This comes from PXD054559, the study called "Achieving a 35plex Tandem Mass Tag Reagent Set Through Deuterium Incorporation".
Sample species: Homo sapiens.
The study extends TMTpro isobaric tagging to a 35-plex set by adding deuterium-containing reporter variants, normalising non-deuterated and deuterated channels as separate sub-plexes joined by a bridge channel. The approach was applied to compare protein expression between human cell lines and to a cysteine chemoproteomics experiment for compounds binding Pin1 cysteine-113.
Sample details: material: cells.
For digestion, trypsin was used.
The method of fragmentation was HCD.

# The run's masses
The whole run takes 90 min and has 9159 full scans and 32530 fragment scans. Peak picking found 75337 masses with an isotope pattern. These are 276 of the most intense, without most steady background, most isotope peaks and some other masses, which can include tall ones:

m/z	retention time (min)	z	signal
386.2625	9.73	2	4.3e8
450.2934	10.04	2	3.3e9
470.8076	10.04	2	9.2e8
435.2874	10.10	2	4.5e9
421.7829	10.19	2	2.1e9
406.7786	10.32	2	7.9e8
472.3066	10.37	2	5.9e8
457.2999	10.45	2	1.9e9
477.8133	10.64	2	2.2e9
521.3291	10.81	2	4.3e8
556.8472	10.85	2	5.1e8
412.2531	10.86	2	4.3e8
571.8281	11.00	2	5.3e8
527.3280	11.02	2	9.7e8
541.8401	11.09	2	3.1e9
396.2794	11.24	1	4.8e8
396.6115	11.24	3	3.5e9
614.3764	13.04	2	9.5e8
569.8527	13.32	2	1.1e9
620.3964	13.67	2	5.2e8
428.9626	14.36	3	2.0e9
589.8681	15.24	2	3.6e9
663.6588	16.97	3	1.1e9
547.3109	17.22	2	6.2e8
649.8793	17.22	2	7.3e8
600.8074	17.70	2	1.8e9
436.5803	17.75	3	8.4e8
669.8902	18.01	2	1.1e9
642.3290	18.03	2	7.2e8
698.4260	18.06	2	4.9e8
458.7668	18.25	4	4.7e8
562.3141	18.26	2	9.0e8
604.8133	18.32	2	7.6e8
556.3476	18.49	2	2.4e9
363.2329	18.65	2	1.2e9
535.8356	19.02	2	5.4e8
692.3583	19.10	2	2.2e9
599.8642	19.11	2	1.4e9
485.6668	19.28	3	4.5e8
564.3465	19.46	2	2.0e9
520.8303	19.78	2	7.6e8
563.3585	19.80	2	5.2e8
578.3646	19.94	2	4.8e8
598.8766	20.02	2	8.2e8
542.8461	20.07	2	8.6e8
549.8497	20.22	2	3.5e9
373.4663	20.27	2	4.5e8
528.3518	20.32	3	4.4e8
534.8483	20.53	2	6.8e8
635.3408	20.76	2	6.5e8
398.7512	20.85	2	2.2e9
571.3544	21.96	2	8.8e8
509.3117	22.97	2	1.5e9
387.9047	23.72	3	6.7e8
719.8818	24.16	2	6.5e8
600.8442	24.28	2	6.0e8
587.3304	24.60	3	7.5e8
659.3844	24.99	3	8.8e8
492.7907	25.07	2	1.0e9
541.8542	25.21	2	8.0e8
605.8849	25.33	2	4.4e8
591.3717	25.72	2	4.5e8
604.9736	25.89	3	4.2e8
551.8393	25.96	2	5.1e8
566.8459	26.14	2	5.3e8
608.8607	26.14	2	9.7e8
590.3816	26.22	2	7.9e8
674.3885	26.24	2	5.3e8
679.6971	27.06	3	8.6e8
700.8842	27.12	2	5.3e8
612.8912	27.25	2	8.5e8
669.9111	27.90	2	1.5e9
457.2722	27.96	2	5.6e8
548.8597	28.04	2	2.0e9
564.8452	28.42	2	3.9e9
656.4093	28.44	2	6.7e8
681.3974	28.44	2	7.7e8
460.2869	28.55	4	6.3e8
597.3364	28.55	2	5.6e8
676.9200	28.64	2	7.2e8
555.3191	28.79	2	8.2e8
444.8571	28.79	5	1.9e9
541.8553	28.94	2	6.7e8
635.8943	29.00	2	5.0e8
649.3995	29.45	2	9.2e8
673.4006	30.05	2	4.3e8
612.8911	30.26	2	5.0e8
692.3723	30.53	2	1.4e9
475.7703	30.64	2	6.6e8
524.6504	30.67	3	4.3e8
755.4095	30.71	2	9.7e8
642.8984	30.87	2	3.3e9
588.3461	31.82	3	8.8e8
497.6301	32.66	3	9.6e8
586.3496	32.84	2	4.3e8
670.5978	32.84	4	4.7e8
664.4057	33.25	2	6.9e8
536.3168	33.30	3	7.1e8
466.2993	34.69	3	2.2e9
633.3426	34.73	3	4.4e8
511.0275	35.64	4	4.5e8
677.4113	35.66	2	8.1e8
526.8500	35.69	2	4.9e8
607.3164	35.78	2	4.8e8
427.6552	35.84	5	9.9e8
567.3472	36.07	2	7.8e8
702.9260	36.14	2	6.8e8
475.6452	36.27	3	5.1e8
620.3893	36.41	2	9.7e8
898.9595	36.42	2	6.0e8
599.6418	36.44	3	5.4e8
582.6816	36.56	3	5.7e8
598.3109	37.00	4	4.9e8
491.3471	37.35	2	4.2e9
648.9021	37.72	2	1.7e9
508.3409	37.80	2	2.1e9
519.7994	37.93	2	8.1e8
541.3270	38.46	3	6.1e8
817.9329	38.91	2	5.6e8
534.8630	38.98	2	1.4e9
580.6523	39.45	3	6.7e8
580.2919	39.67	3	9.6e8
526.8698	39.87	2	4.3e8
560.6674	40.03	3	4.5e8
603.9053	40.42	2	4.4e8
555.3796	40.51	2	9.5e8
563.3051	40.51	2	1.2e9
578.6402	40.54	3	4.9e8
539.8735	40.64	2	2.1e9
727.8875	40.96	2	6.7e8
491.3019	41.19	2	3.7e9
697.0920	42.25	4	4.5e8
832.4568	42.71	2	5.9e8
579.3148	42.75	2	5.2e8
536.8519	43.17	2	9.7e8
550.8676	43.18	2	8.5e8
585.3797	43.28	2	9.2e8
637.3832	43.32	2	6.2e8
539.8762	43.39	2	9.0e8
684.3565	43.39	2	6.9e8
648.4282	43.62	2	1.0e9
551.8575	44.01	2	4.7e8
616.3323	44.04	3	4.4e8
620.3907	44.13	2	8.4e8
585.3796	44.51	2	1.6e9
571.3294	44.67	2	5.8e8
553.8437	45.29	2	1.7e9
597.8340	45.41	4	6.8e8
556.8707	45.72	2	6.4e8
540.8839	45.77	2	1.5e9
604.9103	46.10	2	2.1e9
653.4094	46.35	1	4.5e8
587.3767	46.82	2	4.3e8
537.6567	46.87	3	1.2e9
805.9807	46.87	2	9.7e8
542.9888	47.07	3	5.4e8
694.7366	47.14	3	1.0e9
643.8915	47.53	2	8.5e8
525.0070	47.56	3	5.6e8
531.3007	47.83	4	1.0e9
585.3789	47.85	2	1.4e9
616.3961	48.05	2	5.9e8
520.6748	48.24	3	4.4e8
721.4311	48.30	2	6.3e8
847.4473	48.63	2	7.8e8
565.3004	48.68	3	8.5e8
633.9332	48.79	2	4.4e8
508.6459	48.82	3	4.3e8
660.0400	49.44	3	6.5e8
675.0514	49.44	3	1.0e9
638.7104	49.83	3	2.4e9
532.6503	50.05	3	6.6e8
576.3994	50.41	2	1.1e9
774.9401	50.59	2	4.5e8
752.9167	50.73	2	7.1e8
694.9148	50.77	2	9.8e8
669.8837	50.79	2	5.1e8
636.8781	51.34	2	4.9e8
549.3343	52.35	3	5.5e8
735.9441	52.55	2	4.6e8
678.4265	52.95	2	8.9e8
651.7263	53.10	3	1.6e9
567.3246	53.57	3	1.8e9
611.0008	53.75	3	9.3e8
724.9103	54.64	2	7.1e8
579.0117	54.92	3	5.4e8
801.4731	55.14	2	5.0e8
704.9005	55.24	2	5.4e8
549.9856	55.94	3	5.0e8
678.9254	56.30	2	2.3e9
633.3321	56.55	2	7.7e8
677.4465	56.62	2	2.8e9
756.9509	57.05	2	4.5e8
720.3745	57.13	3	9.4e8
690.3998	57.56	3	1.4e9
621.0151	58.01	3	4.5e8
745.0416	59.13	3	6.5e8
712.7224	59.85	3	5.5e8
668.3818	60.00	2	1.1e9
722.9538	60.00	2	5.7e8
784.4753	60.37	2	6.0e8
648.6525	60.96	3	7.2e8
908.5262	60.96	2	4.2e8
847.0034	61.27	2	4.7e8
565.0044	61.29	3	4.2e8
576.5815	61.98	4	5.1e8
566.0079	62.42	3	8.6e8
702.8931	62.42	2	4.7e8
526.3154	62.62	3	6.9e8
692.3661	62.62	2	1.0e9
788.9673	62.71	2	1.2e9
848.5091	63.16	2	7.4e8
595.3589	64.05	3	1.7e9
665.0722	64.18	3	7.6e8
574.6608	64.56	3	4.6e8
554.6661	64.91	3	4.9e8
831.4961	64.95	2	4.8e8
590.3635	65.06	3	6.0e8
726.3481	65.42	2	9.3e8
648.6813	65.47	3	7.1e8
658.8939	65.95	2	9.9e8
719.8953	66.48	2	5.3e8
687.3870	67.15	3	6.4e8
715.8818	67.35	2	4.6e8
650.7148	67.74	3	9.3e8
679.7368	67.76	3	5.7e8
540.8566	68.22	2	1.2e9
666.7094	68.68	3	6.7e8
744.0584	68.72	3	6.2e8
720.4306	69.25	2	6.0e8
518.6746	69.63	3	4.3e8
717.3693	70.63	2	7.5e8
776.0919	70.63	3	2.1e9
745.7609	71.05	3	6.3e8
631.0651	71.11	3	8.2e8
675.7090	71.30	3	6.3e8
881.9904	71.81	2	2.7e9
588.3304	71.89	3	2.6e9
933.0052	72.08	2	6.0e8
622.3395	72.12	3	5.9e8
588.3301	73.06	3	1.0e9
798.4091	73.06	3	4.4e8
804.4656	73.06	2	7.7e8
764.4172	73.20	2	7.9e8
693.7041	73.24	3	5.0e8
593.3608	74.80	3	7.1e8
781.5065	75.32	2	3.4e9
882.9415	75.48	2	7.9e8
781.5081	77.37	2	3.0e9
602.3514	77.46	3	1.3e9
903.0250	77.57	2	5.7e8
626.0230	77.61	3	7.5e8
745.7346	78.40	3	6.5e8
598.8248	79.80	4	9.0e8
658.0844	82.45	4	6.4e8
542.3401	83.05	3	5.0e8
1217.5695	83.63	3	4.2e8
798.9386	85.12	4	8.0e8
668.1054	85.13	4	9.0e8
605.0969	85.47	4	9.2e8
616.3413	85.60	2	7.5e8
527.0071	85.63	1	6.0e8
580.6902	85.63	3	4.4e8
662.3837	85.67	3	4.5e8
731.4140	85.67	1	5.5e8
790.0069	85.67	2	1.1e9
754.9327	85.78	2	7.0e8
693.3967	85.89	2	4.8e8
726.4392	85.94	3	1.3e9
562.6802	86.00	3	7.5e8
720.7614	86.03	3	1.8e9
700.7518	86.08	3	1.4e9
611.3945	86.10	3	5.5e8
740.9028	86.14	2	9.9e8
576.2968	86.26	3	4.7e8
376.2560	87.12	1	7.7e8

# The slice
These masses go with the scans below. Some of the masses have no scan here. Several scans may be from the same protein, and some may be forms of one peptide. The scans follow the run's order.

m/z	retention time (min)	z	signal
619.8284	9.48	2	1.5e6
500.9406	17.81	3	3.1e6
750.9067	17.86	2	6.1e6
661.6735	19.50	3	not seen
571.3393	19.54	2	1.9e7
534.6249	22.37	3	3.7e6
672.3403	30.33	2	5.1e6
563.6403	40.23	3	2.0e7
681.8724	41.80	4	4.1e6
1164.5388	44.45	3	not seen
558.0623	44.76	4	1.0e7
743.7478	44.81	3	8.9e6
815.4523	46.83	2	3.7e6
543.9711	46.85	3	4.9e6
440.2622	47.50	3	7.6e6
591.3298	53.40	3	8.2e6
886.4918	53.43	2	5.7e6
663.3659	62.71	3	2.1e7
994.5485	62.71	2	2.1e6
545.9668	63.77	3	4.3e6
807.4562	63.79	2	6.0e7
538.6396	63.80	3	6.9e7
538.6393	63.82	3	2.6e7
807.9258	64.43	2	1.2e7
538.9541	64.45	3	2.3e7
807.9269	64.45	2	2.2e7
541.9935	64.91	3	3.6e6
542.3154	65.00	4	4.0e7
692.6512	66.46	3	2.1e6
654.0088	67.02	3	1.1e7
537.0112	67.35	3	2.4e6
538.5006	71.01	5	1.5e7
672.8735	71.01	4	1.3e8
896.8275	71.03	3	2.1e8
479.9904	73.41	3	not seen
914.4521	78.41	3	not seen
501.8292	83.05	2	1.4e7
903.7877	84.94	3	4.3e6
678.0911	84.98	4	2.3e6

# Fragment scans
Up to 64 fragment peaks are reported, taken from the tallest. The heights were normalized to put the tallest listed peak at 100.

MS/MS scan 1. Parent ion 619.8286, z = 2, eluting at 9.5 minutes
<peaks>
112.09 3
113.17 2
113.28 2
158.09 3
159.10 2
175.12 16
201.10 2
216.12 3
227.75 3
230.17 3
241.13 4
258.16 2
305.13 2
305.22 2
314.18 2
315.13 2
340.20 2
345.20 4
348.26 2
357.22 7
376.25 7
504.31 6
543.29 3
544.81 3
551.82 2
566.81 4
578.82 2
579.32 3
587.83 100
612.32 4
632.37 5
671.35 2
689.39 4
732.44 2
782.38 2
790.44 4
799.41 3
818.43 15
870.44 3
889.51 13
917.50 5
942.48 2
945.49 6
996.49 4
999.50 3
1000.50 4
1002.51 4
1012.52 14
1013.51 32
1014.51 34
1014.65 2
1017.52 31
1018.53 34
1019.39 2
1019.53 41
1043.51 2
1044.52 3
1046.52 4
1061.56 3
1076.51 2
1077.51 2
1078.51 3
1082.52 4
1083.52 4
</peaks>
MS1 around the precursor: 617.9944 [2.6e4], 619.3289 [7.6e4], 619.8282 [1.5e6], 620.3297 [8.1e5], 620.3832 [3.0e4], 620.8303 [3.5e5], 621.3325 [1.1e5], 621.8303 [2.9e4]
Fragment matches: {"587.83": "prec-CH4SO++", "175.12": "y1", "818.43": "b5", "889.51": "a6", "376.25": "b1", "357.22": "y3-CH4SO", "504.31": "b2", "632.37": "b3", "917.50": "b6", "689.39": "b4", "1046.52": "b7-H2O", "790.44": "a5", "799.41": "y7-CH4SO", "543.29": "y5-CH4SO", "158.09": "y1-NH3", "112.09": "R-NH3 immonium", "348.26": "a1", "305.22": "tag ion", "671.35": "y6-CH4SO", "258.16": "y2-CH4SO", "305.13": "y2-NH3"}
Suggested sequence: [+304.2071]-AQQGEVM[+15.9949]R - 90%

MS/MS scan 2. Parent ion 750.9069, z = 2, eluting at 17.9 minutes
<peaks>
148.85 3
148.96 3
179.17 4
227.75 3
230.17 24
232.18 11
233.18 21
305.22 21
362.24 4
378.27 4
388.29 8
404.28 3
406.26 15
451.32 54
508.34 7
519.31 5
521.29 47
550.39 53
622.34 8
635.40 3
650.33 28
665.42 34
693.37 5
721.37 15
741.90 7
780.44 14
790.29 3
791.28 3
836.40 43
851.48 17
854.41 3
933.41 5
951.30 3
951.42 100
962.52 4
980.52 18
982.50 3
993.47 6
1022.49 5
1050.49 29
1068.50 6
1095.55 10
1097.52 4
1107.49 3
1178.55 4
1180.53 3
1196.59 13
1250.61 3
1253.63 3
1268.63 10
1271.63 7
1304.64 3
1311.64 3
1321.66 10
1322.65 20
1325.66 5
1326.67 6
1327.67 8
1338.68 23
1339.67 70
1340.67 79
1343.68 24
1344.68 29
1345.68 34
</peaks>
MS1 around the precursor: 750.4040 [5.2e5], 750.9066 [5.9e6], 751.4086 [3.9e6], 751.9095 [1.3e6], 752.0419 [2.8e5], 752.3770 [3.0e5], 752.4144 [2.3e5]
Fragment matches: {"951.42": "b6", "451.32": "y1", "550.39": "y2", "521.29": "b2", "836.40": "b5", "665.42": "y3", "1050.49": "b7", "650.33": "b3", "305.22": "tag ion", "980.52": "y6", "851.48": "y5", "721.37": "b4", "406.26": "b1", "780.44": "y4", "1095.55": "y7", "622.34": "a3", "741.90": "prec-H2O++", "933.41": "b6-H2O", "1022.49": "a7", "693.37": "a4", "962.52": "y6-H2O", "378.27": "a1"}
Suggested sequence: [+304.2071]-TDEADDVK[+304.2071] - 99%

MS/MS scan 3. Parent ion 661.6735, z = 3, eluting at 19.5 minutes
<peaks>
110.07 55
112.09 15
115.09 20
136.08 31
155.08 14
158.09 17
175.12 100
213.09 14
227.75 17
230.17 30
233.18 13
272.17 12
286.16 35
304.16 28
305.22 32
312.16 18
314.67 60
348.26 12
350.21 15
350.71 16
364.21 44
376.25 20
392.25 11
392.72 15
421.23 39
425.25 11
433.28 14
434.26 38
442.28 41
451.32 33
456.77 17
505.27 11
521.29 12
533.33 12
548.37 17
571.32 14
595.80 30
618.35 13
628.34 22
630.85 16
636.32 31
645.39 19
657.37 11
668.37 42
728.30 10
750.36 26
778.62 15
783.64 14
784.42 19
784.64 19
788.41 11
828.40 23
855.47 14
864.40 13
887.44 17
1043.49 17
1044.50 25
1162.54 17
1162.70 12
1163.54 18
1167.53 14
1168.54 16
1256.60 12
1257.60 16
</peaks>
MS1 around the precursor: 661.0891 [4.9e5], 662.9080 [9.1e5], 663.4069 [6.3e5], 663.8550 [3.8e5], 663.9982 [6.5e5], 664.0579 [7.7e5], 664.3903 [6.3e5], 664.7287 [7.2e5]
Fragment matches: {"175.12": "y1", "314.67": "b3++", "110.07": "H immonium", "364.21": "b4++", "668.37": "y6", "442.28": "y4", "421.23": "b6++", "434.26": "b1", "286.16": "b2++", "305.22": "tag ion", "828.40": "y7", "628.34": "b3", "784.42": "b5", "158.09": "y1-NH3", "1043.49": "y9", "1257.60": "y12 isotope", "112.09": "R-NH3 immonium", "392.72": "b5++", "155.08": "int PG", "571.32": "b2", "1256.60": "y12", "505.27": "b8-H2O++", "425.25": "y4-NH3"}
Suggested sequence: [+304.2071]-EHGVGGVSQC[+57.0215]PEPGLR - 99%

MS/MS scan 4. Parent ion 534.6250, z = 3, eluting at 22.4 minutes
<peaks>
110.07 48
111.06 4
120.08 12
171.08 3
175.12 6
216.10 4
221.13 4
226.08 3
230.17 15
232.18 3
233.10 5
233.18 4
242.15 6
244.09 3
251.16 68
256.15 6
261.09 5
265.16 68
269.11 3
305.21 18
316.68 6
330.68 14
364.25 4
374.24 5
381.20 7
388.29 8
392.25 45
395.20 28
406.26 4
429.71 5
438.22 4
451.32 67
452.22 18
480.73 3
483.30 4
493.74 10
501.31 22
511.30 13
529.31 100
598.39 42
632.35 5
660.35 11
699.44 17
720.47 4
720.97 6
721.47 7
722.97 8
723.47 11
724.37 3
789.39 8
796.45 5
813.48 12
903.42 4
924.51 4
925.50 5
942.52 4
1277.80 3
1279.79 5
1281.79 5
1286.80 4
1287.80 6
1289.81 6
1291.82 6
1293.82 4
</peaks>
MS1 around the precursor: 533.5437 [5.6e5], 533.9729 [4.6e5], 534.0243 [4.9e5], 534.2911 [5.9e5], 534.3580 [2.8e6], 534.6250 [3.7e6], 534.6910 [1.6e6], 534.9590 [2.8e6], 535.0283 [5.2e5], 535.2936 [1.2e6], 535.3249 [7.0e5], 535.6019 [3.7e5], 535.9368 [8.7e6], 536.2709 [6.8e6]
Fragment matches: {"529.31": "b2", "265.16": "b2++", "451.32": "y1", "110.07": "H immonium", "392.25": "b1", "598.39": "y2", "395.20": "b4++", "501.31": "a2", "305.21": "tag ion", "452.22": "b5++", "699.44": "y3", "330.68": "b3++", "511.30": "b2-H2O", "120.08": "F immonium", "813.48": "y4", "660.35": "b3", "493.74": "b6-H2O++", "789.39": "b4", "256.15": "b2-H2O++", "632.35": "a3", "261.09": "int ME", "796.45": "y4-NH3", "233.10": "int ME-CO", "925.50": "y5-NH3", "364.25": "a1", "942.52": "y5", "903.42": "b5", "216.10": "int NT", "924.51": "y5-H2O", "244.09": "int EN", "226.08": "int EN-H2O", "269.11": "int HM"}
Suggested sequence: [+304.2071]-SHMENTFK[+304.2071] - 99%

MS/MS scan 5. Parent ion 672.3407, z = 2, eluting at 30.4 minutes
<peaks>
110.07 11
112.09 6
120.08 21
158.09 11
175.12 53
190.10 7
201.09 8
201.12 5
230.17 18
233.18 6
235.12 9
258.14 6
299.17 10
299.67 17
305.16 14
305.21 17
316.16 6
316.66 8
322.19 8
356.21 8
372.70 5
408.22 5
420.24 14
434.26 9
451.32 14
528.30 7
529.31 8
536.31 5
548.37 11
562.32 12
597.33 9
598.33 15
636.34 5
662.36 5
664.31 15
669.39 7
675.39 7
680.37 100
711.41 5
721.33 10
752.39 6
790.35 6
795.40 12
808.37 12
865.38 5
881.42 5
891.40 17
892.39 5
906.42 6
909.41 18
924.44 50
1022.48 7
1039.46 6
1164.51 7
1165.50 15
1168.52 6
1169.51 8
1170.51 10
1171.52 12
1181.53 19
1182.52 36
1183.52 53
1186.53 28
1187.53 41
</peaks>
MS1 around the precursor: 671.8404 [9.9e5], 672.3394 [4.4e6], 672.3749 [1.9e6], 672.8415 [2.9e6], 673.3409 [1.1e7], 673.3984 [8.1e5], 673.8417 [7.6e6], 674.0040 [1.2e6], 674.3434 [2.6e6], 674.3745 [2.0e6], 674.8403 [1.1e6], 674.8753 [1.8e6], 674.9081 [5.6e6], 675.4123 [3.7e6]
Fragment matches: {"680.37": "y6", "175.12": "y1", "924.44": "y8", "120.08": "F immonium", "909.41": "b6", "305.21": "tag ion", "891.40": "b6-H2O", "664.31": "b3", "305.16": "y2-NH3", "420.24": "b1", "795.40": "y7", "808.37": "b5", "158.09": "y1-NH3", "721.33": "b4", "322.19": "y2", "790.35": "b5-H2O", "112.09": "R-NH3 immonium", "906.42": "y8-H2O", "662.36": "y6-H2O", "881.42": "a6"}
Suggested sequence: [+304.2071]-DEDGSTLFR - 99%

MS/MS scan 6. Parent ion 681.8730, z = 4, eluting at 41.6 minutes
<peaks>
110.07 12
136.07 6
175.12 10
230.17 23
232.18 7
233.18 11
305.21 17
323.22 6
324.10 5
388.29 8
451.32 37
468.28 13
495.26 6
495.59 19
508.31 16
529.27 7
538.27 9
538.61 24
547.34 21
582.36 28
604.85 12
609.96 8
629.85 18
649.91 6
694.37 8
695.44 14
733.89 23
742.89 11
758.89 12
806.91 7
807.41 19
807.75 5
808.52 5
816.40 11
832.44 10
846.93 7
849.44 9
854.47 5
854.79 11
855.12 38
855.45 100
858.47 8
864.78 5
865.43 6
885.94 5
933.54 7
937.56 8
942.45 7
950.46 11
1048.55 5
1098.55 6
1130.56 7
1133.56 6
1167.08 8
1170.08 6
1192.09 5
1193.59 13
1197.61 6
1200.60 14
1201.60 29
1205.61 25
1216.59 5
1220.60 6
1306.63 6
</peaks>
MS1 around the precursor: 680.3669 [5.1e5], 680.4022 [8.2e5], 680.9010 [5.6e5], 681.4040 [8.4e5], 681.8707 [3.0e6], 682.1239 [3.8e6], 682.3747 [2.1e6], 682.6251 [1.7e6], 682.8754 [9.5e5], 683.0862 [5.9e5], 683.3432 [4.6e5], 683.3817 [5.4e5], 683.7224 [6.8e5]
Fragment matches: {"855.45": "y11++", "451.32": "y1", "582.36": "y2", "733.89": "y9++", "547.34": "y6++", "807.41": "b8-H2O++", "629.85": "b5++", "305.21": "tag ion", "508.31": "b3++", "695.44": "y3", "468.28": "b1", "604.85": "y7++", "758.89": "b7++", "950.46": "b10-NH3++", "816.40": "b8++", "937.56": "y5", "694.37": "b6++", "846.93": "y11-NH3++", "136.07": "Y immonium", "885.94": "b9-NH3++", "808.52": "y4"}
Suggested sequence: [+304.2071]-YK[+304.2071]DQDEEDRELIMK[+304.2071] - 99%

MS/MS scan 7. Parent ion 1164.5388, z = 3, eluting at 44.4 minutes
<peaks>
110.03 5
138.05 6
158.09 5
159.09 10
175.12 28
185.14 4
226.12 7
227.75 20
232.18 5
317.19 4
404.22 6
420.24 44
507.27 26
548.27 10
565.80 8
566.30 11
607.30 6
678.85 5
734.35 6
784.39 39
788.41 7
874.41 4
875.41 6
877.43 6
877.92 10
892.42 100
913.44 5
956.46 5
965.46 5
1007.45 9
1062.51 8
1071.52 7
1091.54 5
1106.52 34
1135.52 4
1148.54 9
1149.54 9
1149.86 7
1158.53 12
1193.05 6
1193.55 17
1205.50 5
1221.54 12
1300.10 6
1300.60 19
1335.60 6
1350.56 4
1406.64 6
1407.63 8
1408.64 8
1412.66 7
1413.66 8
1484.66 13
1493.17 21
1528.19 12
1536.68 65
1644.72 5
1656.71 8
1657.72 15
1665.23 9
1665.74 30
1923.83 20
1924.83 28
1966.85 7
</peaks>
Fragment matches: {"892.42": "y9", "420.24": "b1", "784.39": "b11++", "1106.52": "y11", "175.12": "y1", "1924.83": "y19 isotope", "507.27": "b2", "1923.83": "y19", "1300.60": "b21++ isotope", "1193.55": "b19++ isotope", "1158.53": "prec-NH3+++", "1221.54": "y12", "566.30": "b7++ isotope", "548.27": "y6", "159.09": "W immonium", "1007.45": "y10", "565.80": "b7++", "1062.51": "b17-NH3++", "788.41": "b5", "226.12": "int PQ", "404.22": "y4", "877.43": "b13++", "875.41": "y9-NH3", "734.35": "y7", "1193.05": "b19++", "1300.10": "b21++", "956.46": "b15++", "158.09": "y1-NH3", "1135.52": "b18++", "874.41": "y9-H2O", "317.19": "y3"}
Suggested sequence: [+304.2071]-DSPPSWRPQPDGEASQTEDVDGTWGSSAAR isolated at M+1 - 85% or anything else - 15%

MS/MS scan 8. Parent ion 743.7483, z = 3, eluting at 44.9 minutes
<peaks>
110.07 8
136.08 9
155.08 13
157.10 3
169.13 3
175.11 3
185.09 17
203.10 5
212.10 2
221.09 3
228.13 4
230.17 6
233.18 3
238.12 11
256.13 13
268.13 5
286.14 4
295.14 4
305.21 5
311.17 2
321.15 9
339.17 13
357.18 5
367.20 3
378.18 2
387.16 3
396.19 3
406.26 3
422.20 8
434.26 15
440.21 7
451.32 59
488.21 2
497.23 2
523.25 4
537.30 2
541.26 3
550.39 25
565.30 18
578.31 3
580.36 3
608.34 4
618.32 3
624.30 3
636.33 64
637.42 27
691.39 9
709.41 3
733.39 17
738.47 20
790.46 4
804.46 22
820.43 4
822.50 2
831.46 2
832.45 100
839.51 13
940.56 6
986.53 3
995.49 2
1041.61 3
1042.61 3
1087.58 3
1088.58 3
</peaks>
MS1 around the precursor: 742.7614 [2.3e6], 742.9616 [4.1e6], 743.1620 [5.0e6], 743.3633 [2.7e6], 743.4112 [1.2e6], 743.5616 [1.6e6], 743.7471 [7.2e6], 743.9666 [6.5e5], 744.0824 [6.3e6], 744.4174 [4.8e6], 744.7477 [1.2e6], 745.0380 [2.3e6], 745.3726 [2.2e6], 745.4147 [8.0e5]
Fragment matches: {"832.45": "b5", "636.33": "b3", "451.32": "y1", "637.42": "y3", "550.39": "y2", "804.46": "a5", "738.47": "y4", "565.30": "b2", "733.39": "b4", "185.09": "int TT-H2O", "434.26": "b1", "256.13": "int PGT", "839.51": "y5", "155.08": "int PG", "238.12": "int PGT-H2O", "940.56": "y6", "305.21": "tag ion", "357.18": "int PGTT", "203.10": "int TT", "608.34": "a3", "175.11": "int TT-CO", "1042.61": "y7 isotope", "1088.58": "b8 isotope", "986.53": "b7", "1087.58": "b8", "1041.61": "y7", "618.32": "b3-H2O", "406.26": "a1", "822.50": "y5-NH3", "537.30": "a2"}
Suggested sequence: [+304.2071]-EMAPVPGTTTTTTSVK[+304.2071] - 99%

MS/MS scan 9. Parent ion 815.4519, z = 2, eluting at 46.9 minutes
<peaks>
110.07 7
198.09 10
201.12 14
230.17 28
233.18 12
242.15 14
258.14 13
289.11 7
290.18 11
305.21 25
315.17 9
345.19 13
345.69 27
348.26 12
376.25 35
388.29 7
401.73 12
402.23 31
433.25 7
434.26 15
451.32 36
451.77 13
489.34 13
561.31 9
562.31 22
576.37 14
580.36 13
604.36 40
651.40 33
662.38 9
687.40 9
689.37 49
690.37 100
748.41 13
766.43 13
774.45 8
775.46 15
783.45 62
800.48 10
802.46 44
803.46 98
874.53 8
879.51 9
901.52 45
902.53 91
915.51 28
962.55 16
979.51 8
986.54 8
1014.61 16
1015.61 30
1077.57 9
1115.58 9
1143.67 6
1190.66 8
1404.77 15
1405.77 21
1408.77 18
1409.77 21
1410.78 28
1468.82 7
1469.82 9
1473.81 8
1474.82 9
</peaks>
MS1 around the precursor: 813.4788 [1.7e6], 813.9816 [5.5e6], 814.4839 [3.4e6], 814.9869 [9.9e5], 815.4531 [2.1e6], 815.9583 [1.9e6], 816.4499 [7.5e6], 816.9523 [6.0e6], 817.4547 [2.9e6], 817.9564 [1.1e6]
Fragment matches: {"783.45": "prec-CH4SO++", "604.36": "b3", "451.32": "y1", "376.25": "b1", "651.40": "y3", "915.51": "b6-CH4SO", "305.21": "tag ion", "962.55": "y6-CH4SO", "576.37": "a3", "766.43": "y4", "580.36": "y2", "748.41": "y4-H2O", "489.34": "b2", "348.26": "a1", "800.48": "b5-CH4SO", "687.40": "b4-CH4SO", "1077.57": "y7-CH4SO", "879.51": "y5", "979.51": "b6", "1190.66": "y8-CH4SO"}
Suggested sequence: [+304.2071]-ALDM[+15.9949]LDAEK[+304.2071] - 99%

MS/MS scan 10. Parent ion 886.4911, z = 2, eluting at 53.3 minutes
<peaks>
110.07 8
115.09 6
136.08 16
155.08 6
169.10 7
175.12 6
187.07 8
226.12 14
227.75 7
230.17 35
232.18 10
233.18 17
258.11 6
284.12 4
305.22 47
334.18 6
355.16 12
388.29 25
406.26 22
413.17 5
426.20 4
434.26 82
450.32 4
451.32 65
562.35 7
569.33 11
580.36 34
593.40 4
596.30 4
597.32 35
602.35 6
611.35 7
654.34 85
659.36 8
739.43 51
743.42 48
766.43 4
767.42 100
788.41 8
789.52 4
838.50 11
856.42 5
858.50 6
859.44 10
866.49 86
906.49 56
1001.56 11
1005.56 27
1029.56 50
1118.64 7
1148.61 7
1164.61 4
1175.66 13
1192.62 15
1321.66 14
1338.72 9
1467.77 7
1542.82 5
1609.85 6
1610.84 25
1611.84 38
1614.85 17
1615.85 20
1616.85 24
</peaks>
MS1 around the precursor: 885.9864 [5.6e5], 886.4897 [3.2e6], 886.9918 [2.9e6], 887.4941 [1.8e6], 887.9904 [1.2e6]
Fragment matches: {"767.42": "b4", "866.49": "b5", "654.34": "b3", "434.26": "b1", "451.32": "y1", "906.49": "y4", "739.43": "a4", "1029.56": "b6", "743.42": "y3", "305.22": "tag ion", "597.32": "b2", "580.36": "y2", "1005.56": "y5", "406.26": "a1", "136.08": "Y immonium", "1192.62": "b7", "1321.66": "b8", "1175.66": "y7", "838.50": "a5", "569.33": "a2", "1001.56": "a6", "1338.72": "y8", "562.35": "y2-H2O", "1118.64": "y6", "334.18": "int YGI", "426.20": "int VYY"}
Suggested sequence: [+304.2071]-EYGIVYYEK[+304.2071] - 99%

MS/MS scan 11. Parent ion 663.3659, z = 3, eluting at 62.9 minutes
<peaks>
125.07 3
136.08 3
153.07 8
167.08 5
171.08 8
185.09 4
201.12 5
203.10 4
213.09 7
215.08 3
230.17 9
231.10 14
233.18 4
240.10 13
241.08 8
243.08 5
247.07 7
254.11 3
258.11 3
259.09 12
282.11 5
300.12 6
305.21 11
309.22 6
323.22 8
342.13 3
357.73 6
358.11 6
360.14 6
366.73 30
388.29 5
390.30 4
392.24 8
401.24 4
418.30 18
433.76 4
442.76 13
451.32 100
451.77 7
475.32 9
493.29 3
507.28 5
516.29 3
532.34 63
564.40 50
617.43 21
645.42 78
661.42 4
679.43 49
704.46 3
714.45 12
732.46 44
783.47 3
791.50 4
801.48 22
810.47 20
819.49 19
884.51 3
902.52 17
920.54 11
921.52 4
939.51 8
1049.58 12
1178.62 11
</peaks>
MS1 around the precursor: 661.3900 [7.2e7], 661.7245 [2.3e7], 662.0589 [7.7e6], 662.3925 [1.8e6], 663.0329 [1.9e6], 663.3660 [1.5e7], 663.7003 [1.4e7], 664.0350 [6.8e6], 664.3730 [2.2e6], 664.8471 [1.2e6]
Fragment matches: {"451.32": "y1", "645.42": "b4", "532.34": "b3", "564.40": "y2", "679.43": "y3", "732.46": "b5", "801.48": "b6-H2O", "617.43": "a4", "810.47": "y4", "819.49": "b6", "418.30": "b1", "902.52": "b7-H2O", "231.10": "int TE", "714.45": "b5-H2O", "259.09": "int EE", "1049.58": "b8", "1178.62": "b9", "305.21": "tag ion", "920.54": "b7", "475.32": "b2", "939.51": "y5", "241.08": "int EE-H2O", "247.07": "int MD", "213.09": "int TE-H2O", "360.14": "int TEE", "201.12": "int IS", "661.42": "y3-H2O", "203.10": "int TE-CO", "390.30": "a1", "791.50": "a6", "342.13": "int TEE-H2O", "704.46": "a5"}
Suggested sequence: [+304.2071]-LGGISSTEEMDLK[+304.2071] - 99%

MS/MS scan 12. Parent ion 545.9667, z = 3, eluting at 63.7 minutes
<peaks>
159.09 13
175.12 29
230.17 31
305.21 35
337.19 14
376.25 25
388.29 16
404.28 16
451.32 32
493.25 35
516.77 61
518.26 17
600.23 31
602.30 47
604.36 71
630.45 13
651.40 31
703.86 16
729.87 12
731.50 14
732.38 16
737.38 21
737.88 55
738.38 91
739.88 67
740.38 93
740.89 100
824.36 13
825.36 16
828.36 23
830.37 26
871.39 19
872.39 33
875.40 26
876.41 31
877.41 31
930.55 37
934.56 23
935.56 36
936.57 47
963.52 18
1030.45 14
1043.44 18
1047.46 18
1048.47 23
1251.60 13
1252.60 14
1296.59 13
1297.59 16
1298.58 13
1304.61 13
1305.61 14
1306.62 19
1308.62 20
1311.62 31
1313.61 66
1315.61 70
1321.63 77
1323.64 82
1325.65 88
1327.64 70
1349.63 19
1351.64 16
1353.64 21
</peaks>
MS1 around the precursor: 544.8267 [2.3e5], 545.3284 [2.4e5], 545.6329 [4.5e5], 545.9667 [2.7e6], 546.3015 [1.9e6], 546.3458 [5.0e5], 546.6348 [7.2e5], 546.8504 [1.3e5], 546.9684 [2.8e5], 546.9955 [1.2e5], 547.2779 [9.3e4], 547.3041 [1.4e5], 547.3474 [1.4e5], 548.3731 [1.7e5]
Fragment matches: none made
Suggested sequence: unknown

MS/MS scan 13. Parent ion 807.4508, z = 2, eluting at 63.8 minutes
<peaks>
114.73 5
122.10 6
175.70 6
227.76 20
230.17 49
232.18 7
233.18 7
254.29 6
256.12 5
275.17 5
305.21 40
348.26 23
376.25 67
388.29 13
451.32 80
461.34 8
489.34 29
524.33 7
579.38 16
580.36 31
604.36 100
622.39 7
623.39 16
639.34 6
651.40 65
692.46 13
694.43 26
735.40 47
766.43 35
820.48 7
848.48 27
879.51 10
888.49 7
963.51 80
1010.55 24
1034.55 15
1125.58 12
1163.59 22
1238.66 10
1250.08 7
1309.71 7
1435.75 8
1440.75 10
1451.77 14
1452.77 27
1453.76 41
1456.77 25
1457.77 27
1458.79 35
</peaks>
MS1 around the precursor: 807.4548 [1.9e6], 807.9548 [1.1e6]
Against scan 9, the neutral mass is about 16.00 Da lighter. The peaks in common include that scan's b1, b2, b3, y1, y2, y3, y4 and y5. Shifted by that mass: scan 9's b6 to 963.51.
Fragment matches: {"604.36": "b3", "963.51": "b6", "451.32": "y1", "376.25": "b1", "651.40": "y3", "735.40": "b4", "305.21": "tag ion", "766.43": "y4", "580.36": "y2", "489.34": "b2", "848.48": "b5", "1010.55": "y6", "348.26": "a1", "1163.59": "b8", "1034.55": "b7", "1125.58": "y7", "1238.66": "y8", "879.51": "y5", "461.34": "a2"}
Suggested sequence: [+304.2071]-ALDMLDAEK[+304.2071] - 90%

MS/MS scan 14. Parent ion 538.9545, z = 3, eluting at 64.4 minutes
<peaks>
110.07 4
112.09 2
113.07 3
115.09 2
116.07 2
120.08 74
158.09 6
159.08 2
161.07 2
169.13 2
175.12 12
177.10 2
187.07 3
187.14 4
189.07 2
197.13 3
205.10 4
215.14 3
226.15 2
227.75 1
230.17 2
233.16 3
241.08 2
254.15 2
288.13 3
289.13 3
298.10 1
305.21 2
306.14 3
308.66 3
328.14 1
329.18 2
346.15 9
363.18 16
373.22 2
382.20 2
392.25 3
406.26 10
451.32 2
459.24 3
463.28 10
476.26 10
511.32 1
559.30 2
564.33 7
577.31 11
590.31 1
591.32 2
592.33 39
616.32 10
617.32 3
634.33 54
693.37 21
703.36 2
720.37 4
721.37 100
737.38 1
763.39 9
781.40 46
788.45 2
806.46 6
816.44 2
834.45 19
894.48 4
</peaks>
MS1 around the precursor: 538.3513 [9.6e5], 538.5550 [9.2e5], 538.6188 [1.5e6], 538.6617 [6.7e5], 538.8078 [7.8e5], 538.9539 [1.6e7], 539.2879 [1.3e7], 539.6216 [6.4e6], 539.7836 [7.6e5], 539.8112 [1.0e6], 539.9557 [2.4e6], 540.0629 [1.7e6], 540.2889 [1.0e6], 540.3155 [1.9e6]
Fragment matches: {"721.37": "b4", "120.08": "F immonium", "634.33": "y6", "781.40": "y7", "592.33": "b3", "693.37": "a4", "834.45": "b5", "363.18": "y3", "175.12": "y1", "577.31": "y5", "476.26": "y4", "463.28": "b2", "616.32": "y6-H2O", "406.26": "b1", "763.39": "y7-H2O", "346.15": "y3-NH3", "564.33": "a3", "158.09": "y1-NH3", "806.46": "a5", "205.10": "int FG", "894.48": "y8", "187.14": "int TI-CO", "306.14": "int FGT", "308.66": "y6-H2O++", "459.24": "y4-NH3", "289.13": "y2-NH3", "288.13": "int FGT-H2O", "187.07": "int GE", "197.13": "int TI-H2O", "215.14": "int TI", "177.10": "int FG-CO", "161.07": "int GM-CO", "305.21": "tag ion", "189.07": "int GM", "703.36": "b4-H2O", "382.20": "y7-H2O++", "159.08": "int GT", "816.44": "b5-H2O", "559.30": "y5-H2O", "329.18": "int GTIG", "112.09": "R-NH3 immonium"}
Suggested sequence: [+304.2071]-TGEEIFGTIGMR - 99%

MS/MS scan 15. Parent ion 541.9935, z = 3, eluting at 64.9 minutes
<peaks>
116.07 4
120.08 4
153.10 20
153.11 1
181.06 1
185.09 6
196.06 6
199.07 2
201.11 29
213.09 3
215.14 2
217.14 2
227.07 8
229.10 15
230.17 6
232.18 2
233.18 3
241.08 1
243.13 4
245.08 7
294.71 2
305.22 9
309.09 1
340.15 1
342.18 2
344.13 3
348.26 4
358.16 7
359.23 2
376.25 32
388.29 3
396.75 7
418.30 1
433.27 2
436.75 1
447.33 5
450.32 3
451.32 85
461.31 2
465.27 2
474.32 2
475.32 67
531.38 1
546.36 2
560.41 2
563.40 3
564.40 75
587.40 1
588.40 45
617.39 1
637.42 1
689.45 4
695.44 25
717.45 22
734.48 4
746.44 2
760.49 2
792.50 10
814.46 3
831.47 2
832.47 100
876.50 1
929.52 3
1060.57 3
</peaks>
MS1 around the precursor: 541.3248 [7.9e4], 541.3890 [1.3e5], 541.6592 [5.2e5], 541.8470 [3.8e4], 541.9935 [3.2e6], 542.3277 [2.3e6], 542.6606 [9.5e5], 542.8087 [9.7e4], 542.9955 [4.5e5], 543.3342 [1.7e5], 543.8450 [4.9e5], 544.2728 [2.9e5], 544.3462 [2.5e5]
Fragment matches: {"832.47": "b5", "451.32": "y1", "564.40": "y2", "475.32": "b2", "588.40": "b3", "376.25": "b1", "201.11": "int PM-CO", "695.44": "y3", "717.45": "b4", "229.10": "int PM", "792.50": "y4", "305.22": "tag ion", "227.07": "int ED-H2O", "358.16": "int LED", "245.08": "int ED", "396.75": "y4++", "185.09": "int DP-CO", "447.33": "a2", "348.26": "a1", "243.13": "int LE", "689.45": "a4", "213.09": "int DP", "814.46": "b5-H2O", "344.13": "int DPM", "1060.57": "b7", "929.52": "b6", "560.41": "a3", "215.14": "int LE-CO", "342.18": "int PML", "340.15": "int LED-H2O"}
Suggested sequence: [+304.2071]-AVLEDPMLK[+304.2071] - 99%

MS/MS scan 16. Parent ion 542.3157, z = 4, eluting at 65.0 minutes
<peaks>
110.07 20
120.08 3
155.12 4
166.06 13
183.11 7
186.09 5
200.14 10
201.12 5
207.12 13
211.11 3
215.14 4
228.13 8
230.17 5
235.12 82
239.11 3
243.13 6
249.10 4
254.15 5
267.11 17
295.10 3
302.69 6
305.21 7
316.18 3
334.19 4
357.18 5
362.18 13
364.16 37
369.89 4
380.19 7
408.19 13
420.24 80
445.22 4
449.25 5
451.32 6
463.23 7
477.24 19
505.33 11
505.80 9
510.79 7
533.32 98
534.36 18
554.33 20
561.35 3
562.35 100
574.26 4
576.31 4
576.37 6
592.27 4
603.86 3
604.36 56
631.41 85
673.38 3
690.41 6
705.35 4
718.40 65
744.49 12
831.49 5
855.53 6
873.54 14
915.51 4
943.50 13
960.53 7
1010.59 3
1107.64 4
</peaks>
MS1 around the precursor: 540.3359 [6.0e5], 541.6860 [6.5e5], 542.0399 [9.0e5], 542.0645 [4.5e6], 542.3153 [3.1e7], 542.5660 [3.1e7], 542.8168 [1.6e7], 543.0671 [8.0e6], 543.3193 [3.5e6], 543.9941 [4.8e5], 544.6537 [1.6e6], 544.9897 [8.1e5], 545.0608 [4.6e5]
Fragment matches: {"533.32": "b2", "631.41": "y3", "235.12": "int PH", "420.24": "b1", "718.40": "b4", "604.36": "b3", "364.16": "int PHE", "110.07": "H immonium", "554.33": "y7++", "477.24": "int PHEL", "534.36": "y2", "267.11": "int HE", "873.54": "y5", "207.12": "int PH-CO", "943.50": "b6-NH3", "362.18": "int HEL-H2O", "744.49": "y4", "505.33": "a2", "200.14": "int NL-CO", "505.80": "y6++", "228.13": "int NL", "380.19": "int HEL", "463.23": "int EVPH", "960.53": "b6", "305.21": "tag ion", "451.32": "y1", "690.41": "a4", "243.13": "int LE", "855.53": "y5-H2O", "576.37": "a3", "357.18": "int NLE", "186.09": "int AN", "831.49": "b5", "215.14": "int LE-CO", "1107.64": "y7", "334.19": "int VPH", "369.89": "y7+++", "249.10": "int HE-H2O", "603.86": "y8++", "239.11": "int HE-CO", "1010.59": "y6"}
Suggested sequence: [+304.2071]-DLANLEVPHELPT[-18.0106]K[+304.2071] - 90%

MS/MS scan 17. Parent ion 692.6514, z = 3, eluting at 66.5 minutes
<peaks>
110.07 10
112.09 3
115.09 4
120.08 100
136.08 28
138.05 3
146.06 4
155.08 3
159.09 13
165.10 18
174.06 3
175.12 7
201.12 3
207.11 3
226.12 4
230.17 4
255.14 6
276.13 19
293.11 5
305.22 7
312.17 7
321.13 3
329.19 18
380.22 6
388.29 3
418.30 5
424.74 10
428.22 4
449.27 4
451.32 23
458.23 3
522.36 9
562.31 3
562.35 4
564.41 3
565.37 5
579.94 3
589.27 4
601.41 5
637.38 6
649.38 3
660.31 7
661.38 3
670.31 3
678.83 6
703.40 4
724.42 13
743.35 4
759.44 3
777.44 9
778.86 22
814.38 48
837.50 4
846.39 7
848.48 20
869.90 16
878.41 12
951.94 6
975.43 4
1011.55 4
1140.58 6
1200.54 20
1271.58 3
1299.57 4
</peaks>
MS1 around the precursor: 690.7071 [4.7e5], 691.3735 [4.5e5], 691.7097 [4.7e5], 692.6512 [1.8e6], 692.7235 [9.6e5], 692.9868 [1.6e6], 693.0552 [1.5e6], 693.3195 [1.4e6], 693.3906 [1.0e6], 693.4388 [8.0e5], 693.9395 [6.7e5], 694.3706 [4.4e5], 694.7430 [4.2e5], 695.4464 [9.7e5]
Fragment matches: {"120.08": "F immonium", "814.38": "y14++", "778.86": "y13++", "1200.54": "y10", "276.13": "int FQ", "165.10": "y3++", "329.19": "y3", "869.90": "y15-NH3++", "159.09": "W immonium", "878.41": "y15++", "660.31": "y6", "846.39": "y7", "312.17": "y3-NH3", "175.12": "y1", "678.83": "y11++", "255.14": "y2-NH3", "951.94": "y16++", "743.35": "y12++", "146.06": "a1", "226.12": "int PQ", "589.27": "y5", "975.43": "y8", "428.22": "int AAER", "321.13": "b2", "670.31": "y11-NH3++", "155.08": "int GP", "458.23": "y4", "112.09": "R-NH3 immonium", "174.06": "b1"}
Suggested sequence: [+42.0106]-MFQAAERPQEWAMEGPR - 99%

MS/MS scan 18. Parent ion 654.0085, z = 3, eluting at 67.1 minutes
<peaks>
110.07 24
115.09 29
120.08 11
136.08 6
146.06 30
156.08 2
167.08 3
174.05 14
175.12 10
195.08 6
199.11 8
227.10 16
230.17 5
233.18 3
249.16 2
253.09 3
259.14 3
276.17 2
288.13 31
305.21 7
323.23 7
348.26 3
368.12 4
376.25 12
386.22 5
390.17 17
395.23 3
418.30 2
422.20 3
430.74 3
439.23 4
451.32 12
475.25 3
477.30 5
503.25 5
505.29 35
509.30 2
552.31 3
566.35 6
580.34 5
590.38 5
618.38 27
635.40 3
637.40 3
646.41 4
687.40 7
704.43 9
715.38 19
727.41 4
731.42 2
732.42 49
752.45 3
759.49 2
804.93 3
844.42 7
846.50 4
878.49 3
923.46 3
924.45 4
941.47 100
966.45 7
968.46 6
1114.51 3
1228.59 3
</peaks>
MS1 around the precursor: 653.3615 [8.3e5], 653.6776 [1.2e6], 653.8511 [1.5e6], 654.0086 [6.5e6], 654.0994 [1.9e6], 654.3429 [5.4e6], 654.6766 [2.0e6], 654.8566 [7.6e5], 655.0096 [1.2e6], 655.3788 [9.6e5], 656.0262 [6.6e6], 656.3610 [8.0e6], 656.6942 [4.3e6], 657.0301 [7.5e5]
Fragment matches: none made
Suggested sequence: unassigned

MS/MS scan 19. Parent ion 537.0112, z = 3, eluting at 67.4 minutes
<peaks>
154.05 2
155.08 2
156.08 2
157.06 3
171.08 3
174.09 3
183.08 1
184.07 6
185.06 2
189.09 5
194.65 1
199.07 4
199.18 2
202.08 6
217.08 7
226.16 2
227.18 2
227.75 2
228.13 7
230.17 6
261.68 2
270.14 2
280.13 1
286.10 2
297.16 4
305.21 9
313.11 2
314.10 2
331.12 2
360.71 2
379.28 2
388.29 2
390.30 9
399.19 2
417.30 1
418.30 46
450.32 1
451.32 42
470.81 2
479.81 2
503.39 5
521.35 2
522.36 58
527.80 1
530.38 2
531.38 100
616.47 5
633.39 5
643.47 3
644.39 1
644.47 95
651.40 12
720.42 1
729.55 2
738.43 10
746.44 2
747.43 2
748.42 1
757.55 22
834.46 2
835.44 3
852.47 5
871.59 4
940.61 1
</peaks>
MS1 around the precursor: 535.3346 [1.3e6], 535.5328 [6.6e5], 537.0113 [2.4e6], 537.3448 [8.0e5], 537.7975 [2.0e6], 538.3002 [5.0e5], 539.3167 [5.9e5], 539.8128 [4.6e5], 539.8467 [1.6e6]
Fragment matches: {"531.38": "b2", "644.47": "b3", "522.36": "y2", "418.30": "b1", "451.32": "y1", "757.55": "b4", "651.40": "y3", "738.43": "y4", "305.21": "tag ion", "390.30": "a1", "228.13": "int LN", "217.08": "int SE", "184.07": "int NS-H2O", "202.08": "int NS", "189.09": "int SE-CO", "616.47": "a3", "503.39": "a2", "633.39": "y3-H2O", "852.47": "y5", "871.59": "b5", "199.07": "int SE-H2O", "835.44": "y5-NH3", "174.09": "int NS-CO", "227.18": "int II", "834.46": "y5-H2O", "226.16": "y1++", "313.11": "int NSE-H2O", "729.55": "a4", "261.68": "y2++", "331.12": "int NSE", "199.18": "int II-CO", "360.71": "y4-H2O++", "940.61": "b6-H2O", "720.42": "y4-H2O"}
Suggested sequence: [+304.2071]-LIILNSEAK[+304.2071] - 99%

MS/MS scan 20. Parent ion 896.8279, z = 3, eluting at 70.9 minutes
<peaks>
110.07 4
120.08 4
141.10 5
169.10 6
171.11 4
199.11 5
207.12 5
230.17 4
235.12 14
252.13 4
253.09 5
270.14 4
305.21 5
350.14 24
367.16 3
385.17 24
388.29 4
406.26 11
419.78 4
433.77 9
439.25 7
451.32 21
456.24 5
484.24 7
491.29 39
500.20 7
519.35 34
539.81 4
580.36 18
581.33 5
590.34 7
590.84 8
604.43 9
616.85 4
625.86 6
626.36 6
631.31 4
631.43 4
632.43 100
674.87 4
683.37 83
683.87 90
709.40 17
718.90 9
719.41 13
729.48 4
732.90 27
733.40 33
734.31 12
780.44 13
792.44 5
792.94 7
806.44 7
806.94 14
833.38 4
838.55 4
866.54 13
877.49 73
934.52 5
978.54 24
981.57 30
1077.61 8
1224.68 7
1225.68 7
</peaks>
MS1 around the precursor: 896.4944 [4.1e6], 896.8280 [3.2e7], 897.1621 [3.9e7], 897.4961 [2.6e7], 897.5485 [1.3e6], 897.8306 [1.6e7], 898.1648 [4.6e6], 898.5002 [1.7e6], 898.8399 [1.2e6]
Fragment matches: {"632.43": "b3", "683.87": "b10++ isotope", "683.37": "b10++", "877.49": "y5", "491.29": "b6++", "519.35": "b2", "733.40": "b11++ isotope", "981.57": "b6", "732.90": "b11++", "350.14": "int PHD", "978.54": "y6", "385.17": "int DPTA", "451.32": "y1", "580.36": "y2", "709.40": "y3", "235.12": "int PH", "806.94": "b12++ isotope", "866.54": "b5", "780.44": "y4", "406.26": "b1", "433.77": "b5++", "604.43": "a3", "1077.61": "y7", "590.84": "b8++ isotope", "590.34": "b8++", "806.44": "b12++", "439.25": "y5++", "1225.68": "y8 isotope", "484.24": "int PTADV", "1224.68": "y8", "626.36": "b9++ isotope", "625.86": "b9++", "169.10": "int PA", "199.11": "int PT", "305.21": "tag ion", "581.33": "b8-H2O++", "207.12": "int PH-CO", "141.10": "int PA-CO", "253.09": "int HD", "171.11": "int PT-CO", "270.14": "int PTA", "110.07": "H immonium", "252.13": "int PTA-H2O", "616.85": "b9-H2O++", "631.31": "int PTADVF", "120.08": "F immonium", "539.81": "b7++", "838.55": "a5", "729.48": "b4"}
Suggested sequence: [+304.2071]-TLLPHDPTADVFVTPAEEK[+304.2071] - 99%

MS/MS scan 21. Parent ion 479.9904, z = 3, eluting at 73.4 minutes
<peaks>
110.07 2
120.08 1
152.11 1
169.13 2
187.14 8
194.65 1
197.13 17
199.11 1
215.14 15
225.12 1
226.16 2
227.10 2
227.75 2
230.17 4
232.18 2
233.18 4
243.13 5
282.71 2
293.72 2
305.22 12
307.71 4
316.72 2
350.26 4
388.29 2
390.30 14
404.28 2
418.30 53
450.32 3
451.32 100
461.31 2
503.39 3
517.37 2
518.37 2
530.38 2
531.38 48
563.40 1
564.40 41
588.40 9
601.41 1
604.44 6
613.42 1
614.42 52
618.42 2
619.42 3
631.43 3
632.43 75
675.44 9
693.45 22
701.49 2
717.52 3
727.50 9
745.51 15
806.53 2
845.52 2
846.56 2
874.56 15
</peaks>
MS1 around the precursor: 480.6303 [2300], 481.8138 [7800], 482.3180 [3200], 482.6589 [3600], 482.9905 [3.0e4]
Fragment matches: {"451.32": "y1", "632.43": "b3", "418.30": "b1", "614.42": "b3-H2O", "531.38": "b2", "564.40": "y2", "693.45": "y3", "197.13": "int LT-H2O", "745.51": "b4", "874.56": "b5", "215.14": "int LT", "390.30": "a1", "305.22": "tag ion", "675.44": "y3-H2O", "727.50": "b4-H2O", "187.14": "int LT-CO", "604.44": "a3", "243.13": "int IE", "717.52": "a4", "503.39": "a2", "846.56": "a5", "282.71": "y2++", "806.53": "y4", "226.16": "y1++", "225.12": "int IE-H2O"}
Suggested sequence: [+304.2071]-ILTIEIK[+304.2071] - 98%

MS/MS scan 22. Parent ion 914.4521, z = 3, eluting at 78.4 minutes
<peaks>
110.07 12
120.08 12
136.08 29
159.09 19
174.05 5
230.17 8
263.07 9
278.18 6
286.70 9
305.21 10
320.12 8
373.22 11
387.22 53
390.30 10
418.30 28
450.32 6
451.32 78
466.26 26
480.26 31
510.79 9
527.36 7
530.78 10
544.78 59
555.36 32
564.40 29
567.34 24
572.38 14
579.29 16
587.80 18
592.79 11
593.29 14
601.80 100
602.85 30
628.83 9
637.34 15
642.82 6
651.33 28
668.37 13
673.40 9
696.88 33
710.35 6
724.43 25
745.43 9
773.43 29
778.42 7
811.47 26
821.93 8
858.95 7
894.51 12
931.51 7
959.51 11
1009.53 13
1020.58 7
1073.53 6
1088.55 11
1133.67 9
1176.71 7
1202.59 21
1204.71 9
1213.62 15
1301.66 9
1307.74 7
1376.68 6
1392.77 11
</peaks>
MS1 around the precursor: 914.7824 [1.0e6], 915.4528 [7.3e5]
Fragment matches: {"601.80": "b6++", "451.32": "y1", "544.78": "b5++", "387.22": "b3++", "555.36": "b2", "480.26": "b4++", "773.43": "b3", "136.08": "Y immonium", "564.40": "y2", "418.30": "b1", "651.33": "b7++", "811.47": "y4", "724.43": "y3", "1202.59": "b6", "159.09": "W immonium", "1213.62": "y8-CH4SO", "593.29": "b6-NH3++", "1009.53": "y6-CH4SO", "120.08": "F immonium", "894.51": "y5-CH4SO", "110.07": "H immonium", "592.79": "b6-H2O++", "959.51": "b4", "1088.55": "b5", "305.21": "tag ion", "390.30": "a1", "1301.66": "b7", "745.43": "a3", "263.07": "int DM[+15.9949]", "320.12": "int GFD", "527.36": "a2", "931.51": "a4", "1376.68": "y9-CH4SO", "642.82": "b7-NH3++", "1073.53": "y6", "278.18": "b2++"}
Suggested sequence: [+304.2071]-IHW[+31.9898]WENVYGFDM[+15.9949]SC[+57.0215]IK[+304.2071] - 90%

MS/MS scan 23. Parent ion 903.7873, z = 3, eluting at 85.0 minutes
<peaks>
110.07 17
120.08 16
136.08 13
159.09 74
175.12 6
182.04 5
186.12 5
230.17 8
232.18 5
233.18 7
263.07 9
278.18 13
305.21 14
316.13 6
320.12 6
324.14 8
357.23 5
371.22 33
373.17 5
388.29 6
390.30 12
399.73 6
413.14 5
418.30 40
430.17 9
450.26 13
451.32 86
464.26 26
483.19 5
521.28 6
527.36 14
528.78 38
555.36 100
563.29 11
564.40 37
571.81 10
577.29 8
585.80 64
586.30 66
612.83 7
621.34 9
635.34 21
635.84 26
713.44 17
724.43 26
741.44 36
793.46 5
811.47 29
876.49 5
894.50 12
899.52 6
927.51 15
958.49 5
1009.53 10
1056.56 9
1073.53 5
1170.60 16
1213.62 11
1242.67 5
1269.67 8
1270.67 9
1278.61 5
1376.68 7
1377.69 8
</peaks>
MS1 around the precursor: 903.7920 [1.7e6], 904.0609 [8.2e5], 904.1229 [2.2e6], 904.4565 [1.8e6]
Compared with scan 22, the neutral mass is about 31.99 Da lighter. The peaks in common include scan 22's b1, b2, b2++, y1, y2, y3, y4 and y6. Moved by the same mass, divided by the ion's charge: that scan's b3 to 741.44, b3++ to 371.22, b4 to 927.51, b4++ to 464.26, b5 to 1056.56.
Fragment matches: {"555.36": "b2", "451.32": "y1", "159.09": "W immonium", "586.30": "b6++ isotope", "585.80": "b6++", "418.30": "b1", "528.78": "b5++", "564.40": "y2", "741.44": "b3", "371.22": "b3++", "811.47": "y4", "464.26": "b4++", "724.43": "y3", "635.84": "b7++ isotope", "635.34": "b7++", "713.44": "a3", "110.07": "H immonium", "120.08": "F immonium", "1170.60": "b6", "927.51": "b4", "305.21": "tag ion", "527.36": "a2", "136.08": "Y immonium", "278.18": "b2++", "390.30": "a1", "894.50": "y5-CH4SO", "1213.62": "y8-CH4SO", "1009.53": "y6-CH4SO", "263.07": "int DM[+15.9949]", "1056.56": "b5", "1270.67": "b7 isotope", "430.17": "int WEN", "324.14": "int HW", "577.29": "b6-NH3++", "1269.67": "b7", "1377.69": "y9-CH4SO isotope", "1376.68": "y9-CH4SO", "320.12": "int GFD", "316.13": "int WE", "899.52": "a4", "373.17": "int WW", "958.49": "y5", "793.46": "y4-H2O", "1073.53": "y6", "483.19": "int YGFD"}
Suggested sequence: [+304.2071]-IHWWENVYGFDM[+15.9949]SC[+57.0215]IK[+304.2071] - 99%

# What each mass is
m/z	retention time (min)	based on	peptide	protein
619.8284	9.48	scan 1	[+304.2071]-AQQGEVM[+15.9949]R	XPO5
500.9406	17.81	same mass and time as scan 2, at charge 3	[+304.2071]-TDEADDVK[+304.2071]	NEMF
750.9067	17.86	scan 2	[+304.2071]-TDEADDVK[+304.2071]	NEMF
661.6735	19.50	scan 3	[+304.2071]-EHGVGGVSQC[+57.0215]PEPGLR	TNKS1BP1
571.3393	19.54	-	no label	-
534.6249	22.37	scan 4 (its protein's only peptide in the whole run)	[+304.2071]-SHMENTFK[+304.2071]	KIF20B (rests on one peptide)
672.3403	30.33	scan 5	[+304.2071]-DEDGSTLFR	TNKS1BP1
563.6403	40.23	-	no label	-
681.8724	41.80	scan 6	[+304.2071]-YK[+304.2071]DQDEEDRELIMK[+304.2071]	NEMF
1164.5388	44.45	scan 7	[+304.2071]-DSPPSWRPQPDGEASQTEDVDGTWGSSAAR isolated at M+1	TNKS1BP1
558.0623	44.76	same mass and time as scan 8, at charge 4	[+304.2071]-EMAPVPGTTTTTTSVK[+304.2071]	RNF40
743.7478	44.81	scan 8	[+304.2071]-EMAPVPGTTTTTTSVK[+304.2071]	RNF40
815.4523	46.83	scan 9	[+304.2071]-ALDM[+15.9949]LDAEK[+304.2071]	XPO5
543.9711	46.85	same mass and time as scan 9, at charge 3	[+304.2071]-ALDM[+15.9949]LDAEK[+304.2071]	XPO5
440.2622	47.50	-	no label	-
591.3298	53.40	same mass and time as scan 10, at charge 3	[+304.2071]-EYGIVYYEK[+304.2071]	PIK3C3
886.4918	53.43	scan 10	[+304.2071]-EYGIVYYEK[+304.2071]	PIK3C3
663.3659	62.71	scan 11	[+304.2071]-LGGISSTEEMDLK[+304.2071]	RNF40
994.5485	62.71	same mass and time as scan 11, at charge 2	[+304.2071]-LGGISSTEEMDLK[+304.2071]	RNF40
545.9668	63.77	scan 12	no label	-
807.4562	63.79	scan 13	[+304.2071]-ALDMLDAEK[+304.2071]	XPO5
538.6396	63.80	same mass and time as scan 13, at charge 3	[+304.2071]-ALDMLDAEK[+304.2071]	XPO5
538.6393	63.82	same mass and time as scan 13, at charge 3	[+304.2071]-ALDMLDAEK[+304.2071]	XPO5
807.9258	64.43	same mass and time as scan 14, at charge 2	[+304.2071]-TGEEIFGTIGMR	PRMT1
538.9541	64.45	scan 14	[+304.2071]-TGEEIFGTIGMR	PRMT1
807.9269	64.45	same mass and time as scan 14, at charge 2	[+304.2071]-TGEEIFGTIGMR	PRMT1
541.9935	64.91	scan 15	[+304.2071]-AVLEDPMLK[+304.2071]	PIK3C3
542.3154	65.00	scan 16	[+304.2071]-DLANLEVPHELPT[-18.0106]K[+304.2071]	GATAD2B
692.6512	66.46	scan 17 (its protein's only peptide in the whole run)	[+42.0106]-MFQAAERPQEWAMEGPR	NFKBIA (rests on one peptide)
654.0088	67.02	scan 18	no label	-
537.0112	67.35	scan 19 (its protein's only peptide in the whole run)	[+304.2071]-LIILNSEAK[+304.2071]	TBC1D32 (rests on one peptide)
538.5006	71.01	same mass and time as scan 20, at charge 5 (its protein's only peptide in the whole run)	[+304.2071]-TLLPHDPTADVFVTPAEEK[+304.2071]	BRIX1 (rests on one peptide)
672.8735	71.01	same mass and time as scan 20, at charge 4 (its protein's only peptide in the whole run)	[+304.2071]-TLLPHDPTADVFVTPAEEK[+304.2071]	BRIX1 (rests on one peptide)
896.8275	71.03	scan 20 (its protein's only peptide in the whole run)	[+304.2071]-TLLPHDPTADVFVTPAEEK[+304.2071]	BRIX1 (rests on one peptide)
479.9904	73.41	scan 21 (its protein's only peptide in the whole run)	[+304.2071]-ILTIEIK[+304.2071]	DNAJB4 (rests on one peptide)
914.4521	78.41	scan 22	[+304.2071]-IHW[+31.9898]WENVYGFDM[+15.9949]SC[+57.0215]IK[+304.2071]	PRMT1
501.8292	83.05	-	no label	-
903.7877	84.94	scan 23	[+304.2071]-IHWWENVYGFDM[+15.9949]SC[+57.0215]IK[+304.2071]	PRMT1
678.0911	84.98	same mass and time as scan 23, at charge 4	[+304.2071]-IHWWENVYGFDM[+15.9949]SC[+57.0215]IK[+304.2071]	PRMT1

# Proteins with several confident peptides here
- Scans 1, 9 and 13: 2 peptides of Exportin-5 (XPO5, Q9HAV4). These scans cover residues 441-448 and 802-810 of its 1204 residues.
- Scans 2 and 6: 2 peptides of Ribosome quality control complex subunit NEMF (NEMF, O60524). These scans cover residues 139-146 and 883-896 of its 1076 residues.
- Scans 3, 5 and 7: 3 peptides of 182 kDa tankyrase-1-binding protein (TNKS1BP1, Q9C0C2). These scans cover residues 210-218, 1364-1379 and 1502-1531 of its 1729 residues.
- Scans 8 and 11: 2 peptides of E3 ubiquitin-protein ligase BRE1B (RNF40, O75150). These scans cover residues 38-50 and 563-578 of its 1001 residues.
- Scans 10 and 15: 2 peptides of Phosphatidylinositol 3-kinase catalytic subunit type 3 (PIK3C3, Q8NEB9). These scans cover residues 37-45 and 230-238 of its 887 residues.
- Scans 14, 22 and 23: 2 peptides of Protein arginine N-methyltransferase 1 (PRMT1, Q99873). These scans cover residues 213-228 and 327-338 of its 371 residues.